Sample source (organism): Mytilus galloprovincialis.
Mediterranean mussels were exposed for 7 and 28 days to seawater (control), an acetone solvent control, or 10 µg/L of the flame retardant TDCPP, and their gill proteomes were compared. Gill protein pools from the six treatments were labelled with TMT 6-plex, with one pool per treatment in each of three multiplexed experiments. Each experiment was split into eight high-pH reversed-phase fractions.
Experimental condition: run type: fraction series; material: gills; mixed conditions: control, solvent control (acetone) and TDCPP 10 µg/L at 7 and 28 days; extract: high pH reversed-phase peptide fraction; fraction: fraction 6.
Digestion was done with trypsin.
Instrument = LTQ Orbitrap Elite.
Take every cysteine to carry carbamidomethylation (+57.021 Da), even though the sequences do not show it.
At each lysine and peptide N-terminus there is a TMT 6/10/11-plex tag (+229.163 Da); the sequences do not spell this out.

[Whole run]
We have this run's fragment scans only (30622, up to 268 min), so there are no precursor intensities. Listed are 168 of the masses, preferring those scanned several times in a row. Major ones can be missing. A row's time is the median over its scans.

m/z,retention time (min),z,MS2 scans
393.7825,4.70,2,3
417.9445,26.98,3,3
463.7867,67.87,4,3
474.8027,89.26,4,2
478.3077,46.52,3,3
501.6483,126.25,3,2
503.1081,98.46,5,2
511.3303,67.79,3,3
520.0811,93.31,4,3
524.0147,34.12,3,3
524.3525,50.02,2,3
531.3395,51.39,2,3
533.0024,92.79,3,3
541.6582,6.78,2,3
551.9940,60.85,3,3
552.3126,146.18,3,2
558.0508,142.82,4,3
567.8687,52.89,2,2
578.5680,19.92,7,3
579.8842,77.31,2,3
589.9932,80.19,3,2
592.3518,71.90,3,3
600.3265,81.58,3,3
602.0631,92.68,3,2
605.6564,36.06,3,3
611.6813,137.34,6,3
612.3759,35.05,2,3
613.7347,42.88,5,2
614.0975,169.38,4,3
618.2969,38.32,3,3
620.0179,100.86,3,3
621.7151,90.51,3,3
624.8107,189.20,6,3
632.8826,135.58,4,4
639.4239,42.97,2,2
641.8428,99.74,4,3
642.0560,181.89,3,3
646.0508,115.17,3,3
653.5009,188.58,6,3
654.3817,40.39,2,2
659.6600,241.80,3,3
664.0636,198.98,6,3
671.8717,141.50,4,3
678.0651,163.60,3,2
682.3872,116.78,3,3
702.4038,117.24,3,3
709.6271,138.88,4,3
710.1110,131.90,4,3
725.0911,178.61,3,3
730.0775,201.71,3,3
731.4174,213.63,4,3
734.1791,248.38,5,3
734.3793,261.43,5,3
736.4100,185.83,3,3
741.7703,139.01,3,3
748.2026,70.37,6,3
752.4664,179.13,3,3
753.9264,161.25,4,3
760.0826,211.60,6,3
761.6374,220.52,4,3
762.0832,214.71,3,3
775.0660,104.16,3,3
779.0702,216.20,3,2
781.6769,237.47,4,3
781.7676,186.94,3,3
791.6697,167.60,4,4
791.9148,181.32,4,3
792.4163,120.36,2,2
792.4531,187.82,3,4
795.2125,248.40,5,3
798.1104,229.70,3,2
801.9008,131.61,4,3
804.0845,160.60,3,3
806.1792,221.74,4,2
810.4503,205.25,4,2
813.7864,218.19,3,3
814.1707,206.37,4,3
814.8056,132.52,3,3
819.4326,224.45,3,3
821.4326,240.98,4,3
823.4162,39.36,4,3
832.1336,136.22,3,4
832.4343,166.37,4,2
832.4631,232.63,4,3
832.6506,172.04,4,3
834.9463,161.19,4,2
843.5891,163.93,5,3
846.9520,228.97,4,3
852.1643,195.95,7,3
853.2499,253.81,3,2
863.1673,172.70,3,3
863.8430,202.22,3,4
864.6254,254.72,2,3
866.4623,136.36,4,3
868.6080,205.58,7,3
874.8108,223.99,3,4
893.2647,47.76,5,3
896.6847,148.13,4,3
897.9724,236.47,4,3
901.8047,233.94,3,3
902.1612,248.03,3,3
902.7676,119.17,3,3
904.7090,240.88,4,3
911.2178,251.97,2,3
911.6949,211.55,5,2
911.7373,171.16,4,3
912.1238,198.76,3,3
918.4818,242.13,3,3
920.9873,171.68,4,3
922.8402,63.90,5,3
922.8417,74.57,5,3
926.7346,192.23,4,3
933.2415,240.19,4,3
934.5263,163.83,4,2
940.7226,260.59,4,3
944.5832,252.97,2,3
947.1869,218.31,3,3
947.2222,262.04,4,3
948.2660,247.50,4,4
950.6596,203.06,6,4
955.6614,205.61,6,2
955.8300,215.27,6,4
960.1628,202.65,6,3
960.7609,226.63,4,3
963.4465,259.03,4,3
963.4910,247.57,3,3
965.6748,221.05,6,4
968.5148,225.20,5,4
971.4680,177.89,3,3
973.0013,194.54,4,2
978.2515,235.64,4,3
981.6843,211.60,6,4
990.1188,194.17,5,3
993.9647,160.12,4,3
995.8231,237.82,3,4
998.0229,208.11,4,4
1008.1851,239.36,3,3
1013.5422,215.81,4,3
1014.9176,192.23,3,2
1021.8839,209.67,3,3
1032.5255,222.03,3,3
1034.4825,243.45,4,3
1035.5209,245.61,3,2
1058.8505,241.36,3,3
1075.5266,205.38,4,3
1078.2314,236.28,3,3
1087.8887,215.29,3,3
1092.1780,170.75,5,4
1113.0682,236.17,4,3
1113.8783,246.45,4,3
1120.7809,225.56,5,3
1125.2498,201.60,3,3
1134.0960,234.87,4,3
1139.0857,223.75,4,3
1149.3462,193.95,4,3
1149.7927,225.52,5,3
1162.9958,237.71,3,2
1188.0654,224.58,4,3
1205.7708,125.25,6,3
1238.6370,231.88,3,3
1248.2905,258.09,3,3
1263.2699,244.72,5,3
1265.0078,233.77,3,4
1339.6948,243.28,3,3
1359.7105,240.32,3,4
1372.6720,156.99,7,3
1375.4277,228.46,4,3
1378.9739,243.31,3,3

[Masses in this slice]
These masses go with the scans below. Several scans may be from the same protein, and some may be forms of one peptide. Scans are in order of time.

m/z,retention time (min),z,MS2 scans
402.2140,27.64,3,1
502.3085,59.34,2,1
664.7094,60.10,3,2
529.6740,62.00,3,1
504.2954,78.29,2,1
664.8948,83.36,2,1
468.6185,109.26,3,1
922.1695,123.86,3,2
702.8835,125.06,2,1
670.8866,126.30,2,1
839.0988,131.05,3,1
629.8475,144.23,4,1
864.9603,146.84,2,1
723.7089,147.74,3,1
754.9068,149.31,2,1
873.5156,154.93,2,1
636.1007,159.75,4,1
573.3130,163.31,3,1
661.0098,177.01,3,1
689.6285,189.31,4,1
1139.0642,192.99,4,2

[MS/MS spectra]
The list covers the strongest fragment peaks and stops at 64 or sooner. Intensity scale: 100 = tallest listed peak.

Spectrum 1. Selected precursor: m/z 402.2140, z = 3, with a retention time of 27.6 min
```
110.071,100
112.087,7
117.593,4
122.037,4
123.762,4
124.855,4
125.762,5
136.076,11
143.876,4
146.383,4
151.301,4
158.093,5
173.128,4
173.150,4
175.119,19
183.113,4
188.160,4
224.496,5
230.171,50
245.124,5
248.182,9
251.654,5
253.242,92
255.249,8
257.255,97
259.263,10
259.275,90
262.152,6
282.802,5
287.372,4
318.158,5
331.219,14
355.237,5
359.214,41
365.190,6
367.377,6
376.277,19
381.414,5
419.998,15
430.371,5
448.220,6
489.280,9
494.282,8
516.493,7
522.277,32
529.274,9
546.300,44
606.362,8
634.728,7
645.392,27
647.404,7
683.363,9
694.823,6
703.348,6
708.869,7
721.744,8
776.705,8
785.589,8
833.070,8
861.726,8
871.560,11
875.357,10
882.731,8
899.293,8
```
Ions assigned: 110.07 is Imm-H | 112.09 is Imm-R-NH3 | 136.08 is Imm-Y | 158.09 is y(1)-NH3 | 175.12 is y(1) | 230.17 is tag ion | 245.12 is y(2)-NH3 | 262.15 is y(2) | 331.22 is a(1) | 359.21 is b(1) | 489.28 is y(4) | 494.28 is a(2) | 522.28 is b(2) | 529.27 is y(5)-NH3 | 546.30 is y(5) | 683.36 is y(6)
First choice: EYHGNISR
Confidence: very high, 99%
From: Beta-chimaerin (MGAL_10B043909, A0A8B6GY58)

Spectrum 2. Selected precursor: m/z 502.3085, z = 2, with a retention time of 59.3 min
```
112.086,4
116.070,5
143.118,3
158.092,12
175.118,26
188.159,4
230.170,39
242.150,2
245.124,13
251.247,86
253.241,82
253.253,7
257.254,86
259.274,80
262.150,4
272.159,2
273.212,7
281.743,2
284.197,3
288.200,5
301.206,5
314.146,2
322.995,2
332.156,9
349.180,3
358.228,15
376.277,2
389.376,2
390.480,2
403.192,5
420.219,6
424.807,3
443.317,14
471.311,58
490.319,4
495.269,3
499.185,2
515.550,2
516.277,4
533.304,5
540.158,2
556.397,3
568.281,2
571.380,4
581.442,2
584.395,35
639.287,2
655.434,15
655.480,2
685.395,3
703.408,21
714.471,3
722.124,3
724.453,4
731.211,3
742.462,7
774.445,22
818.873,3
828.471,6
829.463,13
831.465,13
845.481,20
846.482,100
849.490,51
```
Ions assigned: 112.09 is Imm-R-NH3 | 158.09 is y(1)-NH3 | 175.12 is y(1) | 230.17 is tag ion | 245.12 is y(2)-NH3 | 262.15 is y(2) | 272.16 is internal IAS | 273.21 is a(1) | 284.20 is internal GII | 301.21 is b(1) | 332.16 is y(3)-NH3 | 349.18 is y(3) | 358.23 is b(2) | 403.19 is y(4)-NH3 | 420.22 is y(4) | 443.32 is a(3) | 471.31 is b(3) | 516.28 is y(5)-NH3 | 533.30 is y(5) | 556.40 is a(4) | 584.40 is b(4) | 655.43 is b(5) | 685.40 is y(7)-H2O | 703.41 is y(7) | 714.47 is a(6) | 724.45 is b(6)-H2O | 742.46 is b(6)
First choice: AGIIASSR
Confidence: very high, 99%
From: Elongation factor 2 (MGAL_10B026869, A0A8B6EYD8)

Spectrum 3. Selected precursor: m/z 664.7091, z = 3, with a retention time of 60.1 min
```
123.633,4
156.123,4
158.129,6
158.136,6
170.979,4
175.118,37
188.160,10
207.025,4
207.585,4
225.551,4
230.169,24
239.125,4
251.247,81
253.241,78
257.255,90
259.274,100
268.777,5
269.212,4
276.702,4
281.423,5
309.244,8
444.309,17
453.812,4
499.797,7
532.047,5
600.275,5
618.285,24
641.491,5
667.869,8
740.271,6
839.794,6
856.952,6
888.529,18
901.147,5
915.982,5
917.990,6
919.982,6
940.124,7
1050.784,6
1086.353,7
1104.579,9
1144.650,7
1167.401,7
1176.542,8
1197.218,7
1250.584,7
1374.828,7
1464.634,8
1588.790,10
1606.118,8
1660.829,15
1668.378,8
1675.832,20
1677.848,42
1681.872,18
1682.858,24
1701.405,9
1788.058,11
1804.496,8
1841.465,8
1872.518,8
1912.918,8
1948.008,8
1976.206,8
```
Ions assigned: 175.12 is y(1) | 230.17 is tag ion | 600.28 is y(6)-H2O | 618.29 is y(6) | 888.53 is b(3) | 1104.58 is y(8) | 1374.83 is b(5)
First choice: KWDKEPSSGDR
Confidence: high, 90%
From: Elongation factor 2 (MGAL_10B026869, A0A8B6EYD8)

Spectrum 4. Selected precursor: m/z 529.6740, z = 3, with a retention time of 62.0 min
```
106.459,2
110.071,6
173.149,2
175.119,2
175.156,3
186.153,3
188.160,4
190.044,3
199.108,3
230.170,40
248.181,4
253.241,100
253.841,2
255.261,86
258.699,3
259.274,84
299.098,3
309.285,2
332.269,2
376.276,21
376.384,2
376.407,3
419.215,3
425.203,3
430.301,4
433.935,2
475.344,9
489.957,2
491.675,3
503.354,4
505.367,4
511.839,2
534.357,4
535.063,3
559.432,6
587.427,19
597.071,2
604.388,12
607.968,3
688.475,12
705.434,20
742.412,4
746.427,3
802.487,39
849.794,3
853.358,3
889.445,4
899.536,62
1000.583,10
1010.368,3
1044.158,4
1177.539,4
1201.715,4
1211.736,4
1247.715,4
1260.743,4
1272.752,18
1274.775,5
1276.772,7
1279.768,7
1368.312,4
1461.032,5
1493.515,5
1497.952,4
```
Ions assigned: 230.17 is tag ion | 376.28 is y(1) | 425.20 is internal PPTE | 475.34 is y(2) | 559.43 is a(1) | 587.43 is b(1) | 604.39 is y(3) | 688.48 is b(2) | 705.43 is y(4) | 802.49 is y(5) | 899.54 is y(6) | 1000.58 is y(7) | 1211.74 is b(7)
First choice: KTPPTEVK
Confidence: very high, 99%
From: Uncharacterized protein (MGAL_10B018108, A0A8B6ES13)

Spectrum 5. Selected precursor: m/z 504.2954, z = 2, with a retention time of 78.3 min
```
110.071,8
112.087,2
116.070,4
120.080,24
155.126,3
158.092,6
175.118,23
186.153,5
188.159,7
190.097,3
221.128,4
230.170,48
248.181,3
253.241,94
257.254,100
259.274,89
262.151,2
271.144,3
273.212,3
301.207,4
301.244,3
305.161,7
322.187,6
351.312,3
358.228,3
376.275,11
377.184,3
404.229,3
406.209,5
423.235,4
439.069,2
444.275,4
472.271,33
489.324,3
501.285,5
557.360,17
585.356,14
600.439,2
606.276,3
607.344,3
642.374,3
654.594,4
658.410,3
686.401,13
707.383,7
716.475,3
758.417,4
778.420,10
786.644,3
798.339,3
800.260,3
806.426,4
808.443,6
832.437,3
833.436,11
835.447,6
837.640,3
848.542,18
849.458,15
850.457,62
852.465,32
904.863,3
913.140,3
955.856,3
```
Ions assigned: 112.09 is Imm-R-NH3 | 120.08 is Imm-F | 158.09 is y(1)-NH3 | 175.12 is y(1) | 230.17 is tag ion | 273.21 is a(1) | 301.21 is b(1) | 305.16 is y(2)-NH3 | 322.19 is y(2) | 358.23 is b(2) | 406.21 is y(3)-NH3 | 423.24 is y(3) | 444.28 is a(3) | 472.27 is b(3) | 557.36 is a(4) | 585.36 is b(4) | 658.41 is a(5) | 686.40 is b(5) | 707.38 is y(6)
First choice: AGNLTFR
Confidence: moderate, 80%
From: Succinyl-CoA:3-ketoacid-coenzyme A transferase (MGAL_10B079611, A0A8B6FUS2), if the peptide is right

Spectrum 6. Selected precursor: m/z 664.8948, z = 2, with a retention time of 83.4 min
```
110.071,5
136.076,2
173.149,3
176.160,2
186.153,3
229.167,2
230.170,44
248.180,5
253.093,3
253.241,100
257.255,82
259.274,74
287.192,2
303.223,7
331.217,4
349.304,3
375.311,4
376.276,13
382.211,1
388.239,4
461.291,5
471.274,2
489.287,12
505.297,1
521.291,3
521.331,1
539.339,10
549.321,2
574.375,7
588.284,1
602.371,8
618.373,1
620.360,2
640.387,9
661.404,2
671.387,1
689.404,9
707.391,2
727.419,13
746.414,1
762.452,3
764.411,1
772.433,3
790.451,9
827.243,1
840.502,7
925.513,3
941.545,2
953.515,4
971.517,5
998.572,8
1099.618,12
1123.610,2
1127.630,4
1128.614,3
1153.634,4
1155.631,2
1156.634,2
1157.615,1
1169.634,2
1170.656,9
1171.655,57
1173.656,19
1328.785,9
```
Ions assigned: 136.08 is Imm-Y | 230.17 is tag ion | 303.22 is a(1) | 331.22 is b(1) | 376.28 is y(1) | 388.24 is b(2) | 461.29 is a(3) | 471.27 is y(6)++ | 489.29 is b(3) | 521.33 is y(2)-H2O | 539.34 is y(2) | 574.38 is a(4) | 602.37 is b(4) | 640.39 is y(3) | 661.40 is a(5) | 671.39 is b(5)-H2O | 689.40 is b(5) | 727.42 is y(4) | 762.45 is a(6) | 772.43 is b(6)-H2O | 790.45 is b(6) | 840.50 is y(5) | 925.51 is a(7) | 941.55 is y(6) | 953.52 is b(7) | 998.57 is y(7) | 1328.79 is p
First choice: TGTLSTYK
Confidence: very high, 99%
From: Elongation factor 2 (MGAL_10B026869, A0A8B6EYD8)

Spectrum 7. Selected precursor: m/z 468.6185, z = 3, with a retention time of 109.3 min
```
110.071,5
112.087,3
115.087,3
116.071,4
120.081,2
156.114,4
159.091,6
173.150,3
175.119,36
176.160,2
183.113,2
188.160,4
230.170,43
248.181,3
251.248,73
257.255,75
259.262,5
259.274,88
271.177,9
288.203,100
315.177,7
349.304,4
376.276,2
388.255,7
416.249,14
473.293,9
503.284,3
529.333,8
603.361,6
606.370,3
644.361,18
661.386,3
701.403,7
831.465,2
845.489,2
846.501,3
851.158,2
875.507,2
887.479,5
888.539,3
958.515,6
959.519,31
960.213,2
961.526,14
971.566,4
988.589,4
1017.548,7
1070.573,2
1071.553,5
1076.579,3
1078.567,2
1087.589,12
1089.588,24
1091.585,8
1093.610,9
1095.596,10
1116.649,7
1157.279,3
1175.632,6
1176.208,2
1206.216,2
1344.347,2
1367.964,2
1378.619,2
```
Ions assigned: 112.09 is Imm-R-NH3 | 159.09 is Imm-W | 175.12 is y(1) | 230.17 is tag ion | 271.18 is y(2)-NH3 | 288.20 is y(2) | 388.26 is a(1) | 416.25 is b(1) | 529.33 is b(2) | 644.36 is b(3) | 701.40 is internal LDKD | 875.51 is y(5) | 971.57 is y(6)-NH3 | 1116.65 is b(5)
First choice: WLDKDLR
Confidence: very high, 98%
From: a variant or close relative of START domain-containing protein (MGAL_10B061317, A0A8B6H4U1)

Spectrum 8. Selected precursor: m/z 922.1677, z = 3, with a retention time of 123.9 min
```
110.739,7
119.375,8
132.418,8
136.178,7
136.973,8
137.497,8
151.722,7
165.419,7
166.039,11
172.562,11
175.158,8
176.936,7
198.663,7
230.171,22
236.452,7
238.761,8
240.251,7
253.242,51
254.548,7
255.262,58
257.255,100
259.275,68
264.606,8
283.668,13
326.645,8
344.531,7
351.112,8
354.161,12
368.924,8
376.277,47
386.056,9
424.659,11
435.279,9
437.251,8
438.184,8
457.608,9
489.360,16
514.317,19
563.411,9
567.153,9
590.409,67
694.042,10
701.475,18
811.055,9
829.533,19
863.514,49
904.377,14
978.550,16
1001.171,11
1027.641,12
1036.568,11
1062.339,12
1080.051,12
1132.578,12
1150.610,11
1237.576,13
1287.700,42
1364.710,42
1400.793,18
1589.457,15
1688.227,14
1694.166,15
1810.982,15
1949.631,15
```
Ions assigned: 230.17 is tag ion | 376.28 is y(1) | 489.36 is y(2) | 514.32 is b(5)++ | 590.41 is y(3) | 701.48 is b(2) | 829.53 is b(3) | 863.51 is y(5) | 978.55 is y(6) | 1027.64 is b(5) | 1132.58 is y(8)-NH3 | 1287.70 is b(7) | 1364.71 is y(10) | 1400.79 is b(8)
First choice: KNQPTMEISQNGDSWTIK
Confidence: very high, 99%
From: Lipocalin/cytosolic fatty-acid binding domain-containing protein (MGAL_10B025853, A0A8B6GHC2)

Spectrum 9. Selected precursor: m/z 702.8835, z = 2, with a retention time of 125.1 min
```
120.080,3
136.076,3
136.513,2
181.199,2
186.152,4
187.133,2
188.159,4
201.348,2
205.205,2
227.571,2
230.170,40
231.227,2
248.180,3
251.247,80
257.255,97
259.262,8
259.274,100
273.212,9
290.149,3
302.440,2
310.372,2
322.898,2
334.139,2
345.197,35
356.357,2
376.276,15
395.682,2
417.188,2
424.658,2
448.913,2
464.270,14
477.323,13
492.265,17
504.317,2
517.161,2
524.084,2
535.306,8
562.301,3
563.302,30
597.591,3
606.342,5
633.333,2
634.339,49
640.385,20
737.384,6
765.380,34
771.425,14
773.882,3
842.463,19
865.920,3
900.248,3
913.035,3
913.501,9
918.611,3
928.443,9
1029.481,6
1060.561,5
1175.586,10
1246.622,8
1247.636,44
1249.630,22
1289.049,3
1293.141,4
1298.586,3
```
Ions assigned: 120.08 is Imm-F | 136.08 is Imm-Y | 230.17 is tag ion | 290.15 is internal FAA | 345.20 is b(1) | 376.28 is y(1) | 464.27 is a(2) | 477.32 is y(2) | 492.27 is b(2) | 535.31 is a(3) | 563.30 is b(3) | 606.34 is a(4) | 634.34 is b(4) | 640.39 is y(3) | 737.38 is a(5) | 765.38 is b(5) | 771.43 is y(4) | 842.46 is y(5) | 913.50 is y(6) | 928.44 is b(6) | 1029.48 is b(7) | 1060.56 is y(7)
First choice: DFAAMYTK
Confidence: very high, 99%
From: Elongation factor 2 (MGAL_10B026869, A0A8B6EYD8)

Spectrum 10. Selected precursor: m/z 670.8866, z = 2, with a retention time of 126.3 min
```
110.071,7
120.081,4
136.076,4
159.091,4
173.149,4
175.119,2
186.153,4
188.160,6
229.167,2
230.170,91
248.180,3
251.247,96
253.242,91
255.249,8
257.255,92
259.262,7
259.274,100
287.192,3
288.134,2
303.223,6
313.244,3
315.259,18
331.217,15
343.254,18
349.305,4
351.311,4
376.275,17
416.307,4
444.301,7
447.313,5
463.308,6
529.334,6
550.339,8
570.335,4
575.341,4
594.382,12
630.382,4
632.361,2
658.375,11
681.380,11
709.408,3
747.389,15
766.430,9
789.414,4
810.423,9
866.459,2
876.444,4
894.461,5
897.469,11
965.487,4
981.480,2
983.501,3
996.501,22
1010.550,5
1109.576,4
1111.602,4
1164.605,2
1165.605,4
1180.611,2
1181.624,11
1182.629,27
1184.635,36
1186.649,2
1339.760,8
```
Ions assigned: 120.08 is Imm-F | 230.17 is tag ion | 303.22 is a(1) | 331.22 is b(1) | 376.28 is y(1) | 416.31 is a(2) | 444.30 is b(2) | 447.31 is y(2) | 575.34 is b(3) | 594.38 is y(3) | 632.36 is b(4) | 709.41 is y(4) | 747.39 is b(5) | 766.43 is y(5) | 866.46 is a(6) | 876.44 is b(6)-H2O | 894.46 is b(6) | 897.47 is y(6) | 965.49 is b(7) | 1010.55 is y(7)
First choice: TIMGDFAK
Confidence: high, 90%
From: BSD domain-containing protein (MGAL_10B012331, A0A8B6DC02)
Likely co-fragmented peptide: IWEMSSK (2+), giving 463.31 is y(2) | 529.33 is b(2) | 550.34 is y(3) | 658.38 is b(3) | 681.38 is y(4) | 789.41 is b(4) | 810.42 is y(5) | 996.50 is y(6)

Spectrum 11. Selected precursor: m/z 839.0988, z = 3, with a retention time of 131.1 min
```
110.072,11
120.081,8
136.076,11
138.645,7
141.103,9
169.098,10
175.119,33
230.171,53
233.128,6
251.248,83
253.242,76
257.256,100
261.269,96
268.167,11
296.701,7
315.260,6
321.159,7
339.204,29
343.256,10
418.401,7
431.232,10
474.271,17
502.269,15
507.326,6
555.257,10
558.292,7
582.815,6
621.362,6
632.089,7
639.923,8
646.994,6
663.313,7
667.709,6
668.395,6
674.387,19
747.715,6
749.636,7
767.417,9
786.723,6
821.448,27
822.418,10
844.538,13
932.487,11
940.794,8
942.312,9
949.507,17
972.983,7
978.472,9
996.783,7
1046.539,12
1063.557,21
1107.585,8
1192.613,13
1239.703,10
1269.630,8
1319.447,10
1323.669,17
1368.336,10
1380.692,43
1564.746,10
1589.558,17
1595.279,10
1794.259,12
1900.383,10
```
Ions assigned: 120.08 is Imm-F | 136.08 is Imm-Y | 175.12 is y(1) | 230.17 is tag ion | 474.27 is y(4) | 674.39 is y(6) | 821.45 is y(7) | 844.54 is b(3) | 932.49 is y(8)-NH3 | 949.51 is y(8) | 1046.54 is y(9)-NH3 | 1063.56 is y(9) | 1192.61 is b(6) | 1323.67 is y(11) | 1380.69 is y(12)
First choice: KQECMGPYNQFSLLGER
Confidence: very high, 99%
From: BEACH-type PH domain-containing protein (MGAL_10B016791, A0A8B6HF22)

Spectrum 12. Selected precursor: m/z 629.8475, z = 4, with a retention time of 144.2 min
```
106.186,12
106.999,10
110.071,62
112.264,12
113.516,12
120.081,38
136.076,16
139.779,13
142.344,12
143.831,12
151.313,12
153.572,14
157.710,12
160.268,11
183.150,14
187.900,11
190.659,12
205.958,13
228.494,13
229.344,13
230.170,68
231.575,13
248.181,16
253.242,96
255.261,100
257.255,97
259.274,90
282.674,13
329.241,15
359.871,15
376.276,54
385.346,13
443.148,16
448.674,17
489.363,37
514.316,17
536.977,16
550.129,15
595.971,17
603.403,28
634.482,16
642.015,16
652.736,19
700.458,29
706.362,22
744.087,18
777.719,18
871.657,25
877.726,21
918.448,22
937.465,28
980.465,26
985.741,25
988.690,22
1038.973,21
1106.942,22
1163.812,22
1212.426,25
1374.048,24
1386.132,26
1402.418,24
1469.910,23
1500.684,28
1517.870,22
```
Ions assigned: 120.08 is Imm-F | 136.08 is Imm-Y | 230.17 is tag ion | 329.24 is b(1) | 376.28 is y(1) | 489.36 is y(2) | 603.40 is y(3) | 700.46 is y(4) | 937.47 is b(6)
First choice: VQSMFDKYEETPNLK
Confidence: high, 90%
From: Long-chain-fatty-acid--CoA ligase (MGAL_10B018154, A0A8B6BMF4)

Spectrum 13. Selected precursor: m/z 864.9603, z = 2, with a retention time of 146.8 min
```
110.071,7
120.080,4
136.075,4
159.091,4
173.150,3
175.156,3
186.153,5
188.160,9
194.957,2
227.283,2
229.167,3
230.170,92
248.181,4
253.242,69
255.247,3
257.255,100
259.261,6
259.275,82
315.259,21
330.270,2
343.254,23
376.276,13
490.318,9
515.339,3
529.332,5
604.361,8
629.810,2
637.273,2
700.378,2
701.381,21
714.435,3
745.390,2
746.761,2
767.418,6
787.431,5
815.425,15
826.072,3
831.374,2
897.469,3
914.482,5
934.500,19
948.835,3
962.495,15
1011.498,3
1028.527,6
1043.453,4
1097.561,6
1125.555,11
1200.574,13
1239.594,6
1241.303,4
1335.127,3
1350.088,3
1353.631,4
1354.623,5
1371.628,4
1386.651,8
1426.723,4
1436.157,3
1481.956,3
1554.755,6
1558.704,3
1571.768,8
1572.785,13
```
Ions assigned: 120.08 is Imm-F | 136.08 is Imm-Y | 159.09 is Imm-W | 230.17 is tag ion | 315.26 is a(1) | 343.25 is b(1) | 376.28 is y(1) | 490.32 is y(2) | 529.33 is b(2) | 604.36 is y(3) | 701.38 is b(4) | 767.42 is y(4) | 787.43 is a(5) | 815.43 is b(5) | 897.47 is y(5)-NH3 | 914.48 is y(5) | 934.50 is a(6) | 962.50 is b(6) | 1011.50 is y(6)-NH3 | 1028.53 is y(6) | 1097.56 is a(7) | 1125.56 is b(7) | 1200.57 is y(8) | 1239.59 is b(8) | 1353.63 is b(9) | 1354.62 is b(9) iso1 | 1386.65 is y(9)
First choice: LWGDNFYNNK
Confidence: very high, 99%
From: Elongation factor 2 (MGAL_10B026869, A0A8B6EYD8)

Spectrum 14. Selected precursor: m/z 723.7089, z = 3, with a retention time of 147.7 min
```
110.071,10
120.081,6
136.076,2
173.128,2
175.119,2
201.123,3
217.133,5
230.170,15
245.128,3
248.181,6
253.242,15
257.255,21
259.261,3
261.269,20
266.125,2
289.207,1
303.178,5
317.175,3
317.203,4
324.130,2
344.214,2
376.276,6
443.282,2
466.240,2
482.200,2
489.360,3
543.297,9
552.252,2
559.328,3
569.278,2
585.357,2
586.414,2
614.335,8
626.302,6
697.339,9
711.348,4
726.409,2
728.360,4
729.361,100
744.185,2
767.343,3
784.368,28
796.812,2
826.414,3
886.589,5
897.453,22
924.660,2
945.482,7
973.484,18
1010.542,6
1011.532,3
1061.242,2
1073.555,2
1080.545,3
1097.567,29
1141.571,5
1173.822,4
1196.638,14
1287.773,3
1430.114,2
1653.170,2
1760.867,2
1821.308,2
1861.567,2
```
Ions assigned: 110.07 is Imm-H | 120.08 is Imm-F | 173.13 is internal SL-CO | 175.12 is y(1) | 201.12 is internal SL | 217.13 is internal PF-CO | 230.17 is tag ion | 245.13 is internal PF | 266.13 is internal AGH | 289.21 is a(1) | 303.18 is y(2) | 317.20 is b(1) | 324.13 is internal GHE | 543.30 is b(3) | 552.25 is y(4)-NH3 | 569.28 is y(4) | 614.34 is b(4) | 626.30 is y(5) | 697.34 is y(6) | 711.35 is b(5)-H2O | 729.36 is b(5) | 767.34 is y(7)-NH3 | 784.37 is y(7) | 826.41 is b(6) | 897.45 is y(8) | 945.48 is a(7) | 973.48 is b(7) | 1010.54 is y(9) | 1080.55 is y(10)-NH3 | 1097.57 is y(10) | 1141.57 is b(9)-H2O | 1196.64 is y(11)
First choice: SPEADPFVSLLSAGHEQR
Confidence: very high, 99%
From: Beta-chimaerin (MGAL_10B043909, A0A8B6GY58)

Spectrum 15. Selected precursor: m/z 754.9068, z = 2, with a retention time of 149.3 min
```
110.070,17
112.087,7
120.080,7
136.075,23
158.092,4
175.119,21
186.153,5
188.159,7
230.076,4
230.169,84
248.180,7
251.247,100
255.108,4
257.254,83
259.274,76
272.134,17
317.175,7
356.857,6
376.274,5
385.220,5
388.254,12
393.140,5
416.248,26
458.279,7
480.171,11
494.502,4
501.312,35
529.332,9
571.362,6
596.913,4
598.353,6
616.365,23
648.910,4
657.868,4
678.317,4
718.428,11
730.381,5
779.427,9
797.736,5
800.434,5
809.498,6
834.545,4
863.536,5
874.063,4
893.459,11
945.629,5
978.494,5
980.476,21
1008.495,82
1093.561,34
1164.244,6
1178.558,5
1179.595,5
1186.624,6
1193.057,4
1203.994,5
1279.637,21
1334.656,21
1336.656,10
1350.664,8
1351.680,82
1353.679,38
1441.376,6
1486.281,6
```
Ions assigned: 112.09 is Imm-R-NH3 | 136.08 is Imm-Y | 158.09 is y(1)-NH3 | 175.12 is y(1) | 230.17 is tag ion | 272.13 is y(2)-NH3 | 385.22 is y(3)-NH3 | 388.25 is a(1) | 393.14 is internal YND | 416.25 is b(1) | 480.17 is internal SYND | 501.31 is y(4) | 529.33 is b(2) | 598.35 is b(3)-H2O | 616.37 is b(3) | 730.38 is y(6) | 779.43 is b(4) | 980.48 is y(8) | 1008.50 is b(6) | 1093.56 is y(9)
First choice: WISYNDVLNR
Confidence: very high, 99%
From: Long-chain-fatty-acid--CoA ligase (MGAL_10B018154, A0A8B6BMF4)

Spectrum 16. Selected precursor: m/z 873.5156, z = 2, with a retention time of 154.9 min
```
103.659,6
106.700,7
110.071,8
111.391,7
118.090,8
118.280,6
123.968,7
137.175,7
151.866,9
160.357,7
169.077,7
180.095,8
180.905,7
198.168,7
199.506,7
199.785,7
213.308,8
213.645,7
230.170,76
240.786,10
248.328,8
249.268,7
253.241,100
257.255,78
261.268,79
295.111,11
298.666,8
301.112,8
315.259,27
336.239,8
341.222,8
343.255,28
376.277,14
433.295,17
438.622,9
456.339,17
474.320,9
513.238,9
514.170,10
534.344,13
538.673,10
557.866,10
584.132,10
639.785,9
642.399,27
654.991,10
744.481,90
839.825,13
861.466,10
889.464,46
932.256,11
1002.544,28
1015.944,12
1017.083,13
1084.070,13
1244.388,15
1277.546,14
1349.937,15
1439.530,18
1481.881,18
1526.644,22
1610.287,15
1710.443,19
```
Ions assigned: 230.17 is tag ion | 315.26 is a(1) | 343.26 is b(1) | 376.28 is y(1) | 433.30 is y(2) | 456.34 is b(2) | 534.34 is y(3) | 642.40 is b(4) | 744.48 is y(5) | 861.47 is a(6) | 889.46 is b(6) | 1002.54 is b(7)
First choice: ILADCSLPLTGK
Confidence: very high, 99%
From: Succinyl-CoA:3-ketoacid-coenzyme A transferase (MGAL_10B079611, A0A8B6FUS2)

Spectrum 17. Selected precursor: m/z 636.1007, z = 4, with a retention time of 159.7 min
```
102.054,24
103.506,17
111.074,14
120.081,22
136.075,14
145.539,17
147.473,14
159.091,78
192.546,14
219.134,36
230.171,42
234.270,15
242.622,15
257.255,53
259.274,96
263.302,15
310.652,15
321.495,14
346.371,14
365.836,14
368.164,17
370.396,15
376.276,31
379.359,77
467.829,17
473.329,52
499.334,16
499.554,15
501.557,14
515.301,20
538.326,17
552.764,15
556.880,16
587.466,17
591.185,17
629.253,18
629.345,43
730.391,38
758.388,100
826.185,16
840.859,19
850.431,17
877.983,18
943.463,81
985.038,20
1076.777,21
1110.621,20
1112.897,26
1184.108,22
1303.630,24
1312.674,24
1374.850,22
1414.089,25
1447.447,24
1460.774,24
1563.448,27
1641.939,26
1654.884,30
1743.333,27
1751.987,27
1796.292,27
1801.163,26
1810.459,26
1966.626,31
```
Ions assigned: 102.05 is Imm-E | 159.09 is Imm-W | 230.17 is tag ion | 376.28 is y(1) | 473.33 is y(2) | 515.30 is b(3) | 629.35 is b(4) | 730.39 is a(5) | 758.39 is b(5) | 943.46 is b(7)
First choice: LDGNEANWQQLEATLRPK
Confidence: high, 90%
From: Methyltransferase (MGAL_10B032169, A0A8B6D8H7)

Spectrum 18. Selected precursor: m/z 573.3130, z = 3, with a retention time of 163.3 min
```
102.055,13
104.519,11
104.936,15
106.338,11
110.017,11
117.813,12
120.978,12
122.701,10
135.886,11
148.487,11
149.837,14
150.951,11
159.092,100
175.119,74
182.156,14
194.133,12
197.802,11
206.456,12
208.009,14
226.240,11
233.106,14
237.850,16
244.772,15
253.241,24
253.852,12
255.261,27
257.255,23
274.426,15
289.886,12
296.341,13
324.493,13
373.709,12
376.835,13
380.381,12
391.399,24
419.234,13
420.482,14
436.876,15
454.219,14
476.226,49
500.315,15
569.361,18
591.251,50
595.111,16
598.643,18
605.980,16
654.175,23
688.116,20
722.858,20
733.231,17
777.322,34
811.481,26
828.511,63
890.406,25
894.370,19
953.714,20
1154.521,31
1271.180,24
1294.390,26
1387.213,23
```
Ions assigned: 102.06 is Imm-E | 159.09 is Imm-W | 175.12 is y(1) | 476.23 is y(3) | 569.36 is b(3)-NH3 | 591.25 is y(4) | 777.32 is y(5) | 811.48 is b(5)-NH3 | 828.51 is b(5) | 890.41 is y(6)
First choice: RLSIEIWDWDR
Confidence: very high, 98%
From: protein kinase C (MGAL_10B018178, A0A8B6EHI5)

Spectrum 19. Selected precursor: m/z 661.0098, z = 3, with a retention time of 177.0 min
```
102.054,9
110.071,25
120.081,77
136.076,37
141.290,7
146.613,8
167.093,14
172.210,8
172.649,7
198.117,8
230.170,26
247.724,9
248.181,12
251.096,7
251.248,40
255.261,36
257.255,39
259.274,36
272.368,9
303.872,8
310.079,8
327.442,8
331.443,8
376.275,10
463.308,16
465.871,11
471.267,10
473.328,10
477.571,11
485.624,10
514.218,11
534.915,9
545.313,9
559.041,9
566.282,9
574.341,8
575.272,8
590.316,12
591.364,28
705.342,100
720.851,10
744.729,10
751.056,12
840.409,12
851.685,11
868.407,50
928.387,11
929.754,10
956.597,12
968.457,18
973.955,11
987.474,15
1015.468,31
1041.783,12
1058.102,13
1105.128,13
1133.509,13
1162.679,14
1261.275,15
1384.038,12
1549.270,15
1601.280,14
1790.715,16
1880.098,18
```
Ions assigned: 102.05 is Imm-E | 120.08 is Imm-F | 136.08 is Imm-Y | 230.17 is tag ion | 376.28 is y(1) | 463.31 is y(2) | 574.34 is y(3)-NH3 | 590.32 is b(3) | 591.36 is y(3) | 705.34 is b(4) | 840.41 is a(5) | 868.41 is b(5) | 987.47 is a(6) | 1015.47 is b(6)
First choice: SICDYFFEVQSK
Confidence: very high, 99%
From: AP-3 complex subunit mu (MGAL_10B070620, A0A8B6H9N7)

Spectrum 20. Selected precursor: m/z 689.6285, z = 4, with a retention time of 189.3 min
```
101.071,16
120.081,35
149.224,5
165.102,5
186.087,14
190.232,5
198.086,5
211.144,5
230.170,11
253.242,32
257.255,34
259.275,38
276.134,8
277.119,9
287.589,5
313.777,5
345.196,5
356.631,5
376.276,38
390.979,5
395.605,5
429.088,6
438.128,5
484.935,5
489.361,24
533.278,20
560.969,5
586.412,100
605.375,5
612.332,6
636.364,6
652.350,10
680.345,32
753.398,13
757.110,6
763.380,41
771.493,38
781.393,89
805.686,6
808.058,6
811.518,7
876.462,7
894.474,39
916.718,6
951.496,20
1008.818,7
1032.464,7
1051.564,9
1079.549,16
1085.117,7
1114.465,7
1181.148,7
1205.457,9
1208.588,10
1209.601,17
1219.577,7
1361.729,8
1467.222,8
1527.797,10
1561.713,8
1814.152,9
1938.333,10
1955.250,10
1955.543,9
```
Ions assigned: 101.07 is Imm-Q | 120.08 is Imm-F | 186.09 is internal GQ | 211.14 is internal PL | 230.17 is tag ion | 276.13 is internal FQ | 277.12 is internal EF | 345.20 is b(1) | 376.28 is y(1) | 489.36 is y(2) | 533.28 is b(3) | 586.41 is y(3) | 652.35 is a(4) | 680.35 is b(4) | 753.40 is a(5) | 763.38 is b(5)-H2O | 771.49 is y(5) | 781.39 is b(5) | 876.46 is b(6)-H2O | 894.47 is b(6) | 951.50 is b(7) | 1051.56 is a(8) | 1079.55 is b(8) | 1208.59 is b(9)
First choice: DSTFTIGQEFQSTSLIGQPLK
Confidence: very high, 99%
From: Lipocalin/cytosolic fatty-acid binding domain-containing protein (MGAL_10B025853, A0A8B6GHC2)

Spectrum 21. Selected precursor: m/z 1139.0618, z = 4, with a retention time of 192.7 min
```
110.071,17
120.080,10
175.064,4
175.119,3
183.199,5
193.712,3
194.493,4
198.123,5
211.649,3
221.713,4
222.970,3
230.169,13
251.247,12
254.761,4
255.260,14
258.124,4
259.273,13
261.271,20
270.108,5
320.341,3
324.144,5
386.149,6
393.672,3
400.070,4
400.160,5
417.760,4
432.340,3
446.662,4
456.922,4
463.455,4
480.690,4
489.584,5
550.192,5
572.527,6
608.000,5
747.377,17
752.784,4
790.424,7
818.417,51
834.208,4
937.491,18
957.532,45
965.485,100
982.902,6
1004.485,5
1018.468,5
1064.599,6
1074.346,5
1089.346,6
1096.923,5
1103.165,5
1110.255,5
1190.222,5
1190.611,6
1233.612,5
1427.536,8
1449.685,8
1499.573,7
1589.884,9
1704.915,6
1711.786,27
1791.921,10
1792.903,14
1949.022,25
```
Ions assigned: 110.07 is Imm-H | 120.08 is Imm-F | 175.12 is y(1) | 230.17 is tag ion | 258.12 is internal WA | 270.11 is internal PGD | 324.14 is internal HW | 386.15 is internal PQC | 400.16 is internal FDH | 747.38 is b(6) | 790.42 is a(7) | 818.42 is b(7) | 937.49 is a(8) | 957.53 is y(9) | 965.49 is b(8) | 1190.61 is b(10) | 1449.69 is b(12) | 1589.88 is y(13) | 1704.92 is y(14) | 1711.79 is b(14) | 1949.02 is y(16)
First choice: SSTGGQAFPQCVFDHWAVMPGDPFDSTSKPGEVVTVTR
Confidence: high, 90%
From: Elongation factor 2 (MGAL_10B026869, A0A8B6EYD8)

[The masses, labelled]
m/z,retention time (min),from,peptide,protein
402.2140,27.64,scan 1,EYHGNISR,Beta-chimaerin (A0A8B6GY58)
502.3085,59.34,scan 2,AGIIASSR,Elongation factor 2 (A0A8B6EYD8)
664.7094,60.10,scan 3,KWDKEPSSGDR,Elongation factor 2 (A0A8B6EYD8)
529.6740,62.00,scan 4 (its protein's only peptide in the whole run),KTPPTEVK,Uncharacterized protein (A0A8B6ES13) (rests on one peptide)
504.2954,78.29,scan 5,AGNLTFR (uncertain),"Succinyl-CoA:3-ketoacid-coenzyme A transferase (A0A8B6FUS2), if the peptide is right"
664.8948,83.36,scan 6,TGTLSTYK,Elongation factor 2 (A0A8B6EYD8)
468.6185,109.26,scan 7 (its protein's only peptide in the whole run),WLDKDLR,a variant or close relative of START domain-containing protein (A0A8B6H4U1) (rests on one peptide)
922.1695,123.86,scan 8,KNQPTMEISQNGDSWTIK,Lipocalin/cytosolic fatty-acid binding domain-containing protein (A0A8B6GHC2)
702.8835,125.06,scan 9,DFAAMYTK,Elongation factor 2 (A0A8B6EYD8)
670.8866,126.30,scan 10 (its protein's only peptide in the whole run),TIMGDFAK,BSD domain-containing protein (A0A8B6DC02) (rests on one peptide)
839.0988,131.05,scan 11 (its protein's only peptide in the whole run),KQECMGPYNQFSLLGER,BEACH-type PH domain-containing protein (A0A8B6HF22) (rests on one peptide)
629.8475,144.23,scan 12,VQSMFDKYEETPNLK,Long-chain-fatty-acid--CoA ligase (A0A8B6BMF4)
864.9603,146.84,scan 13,LWGDNFYNNK,Elongation factor 2 (A0A8B6EYD8)
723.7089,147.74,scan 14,SPEADPFVSLLSAGHEQR,Beta-chimaerin (A0A8B6GY58)
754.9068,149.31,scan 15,WISYNDVLNR,Long-chain-fatty-acid--CoA ligase (A0A8B6BMF4)
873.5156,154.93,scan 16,ILADCSLPLTGK,Succinyl-CoA:3-ketoacid-coenzyme A transferase (A0A8B6FUS2)
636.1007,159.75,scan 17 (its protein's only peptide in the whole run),LDGNEANWQQLEATLRPK,Methyltransferase (A0A8B6D8H7) (rests on one peptide)
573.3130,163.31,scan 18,RLSIEIWDWDR,protein kinase C (A0A8B6EHI5)
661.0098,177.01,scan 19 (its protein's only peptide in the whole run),SICDYFFEVQSK,AP-3 complex subunit mu (A0A8B6H9N7) (rests on one peptide)
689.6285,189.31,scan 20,DSTFTIGQEFQSTSLIGQPLK,Lipocalin/cytosolic fatty-acid binding domain-containing protein (A0A8B6GHC2)
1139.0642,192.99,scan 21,SSTGGQAFPQCVFDHWAVMPGDPFDSTSKPGEVVTVTR,Elongation factor 2 (A0A8B6EYD8)

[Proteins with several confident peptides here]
- Scans 1 and 14: 2 peptides of Beta-chimaerin (MGAL_10B043909, A0A8B6GY58). These scans cover residues 72-79 and 461-478 of its 523 residues.
- Scans 2, 3, 6, 9, 13 and 21: 6 peptides of Elongation factor 2 (MGAL_10B026869, A0A8B6EYD8). These scans cover residues 43-50, 229-236, 249-258, 261-271, 466-473 and 786-823 of its 842 residues.
- Scans 8 and 20: 2 peptides of Lipocalin/cytosolic fatty-acid binding domain-containing protein (MGAL_10B025853, A0A8B6GHC2). These scans cover residues 34-51 and 60-80 of its 130 residues.
- Scans 12 and 15: 2 peptides of Long-chain-fatty-acid--CoA ligase (MGAL_10B018154, A0A8B6BMF4). These scans cover residues 105-114 and 191-205 of its 625 residues.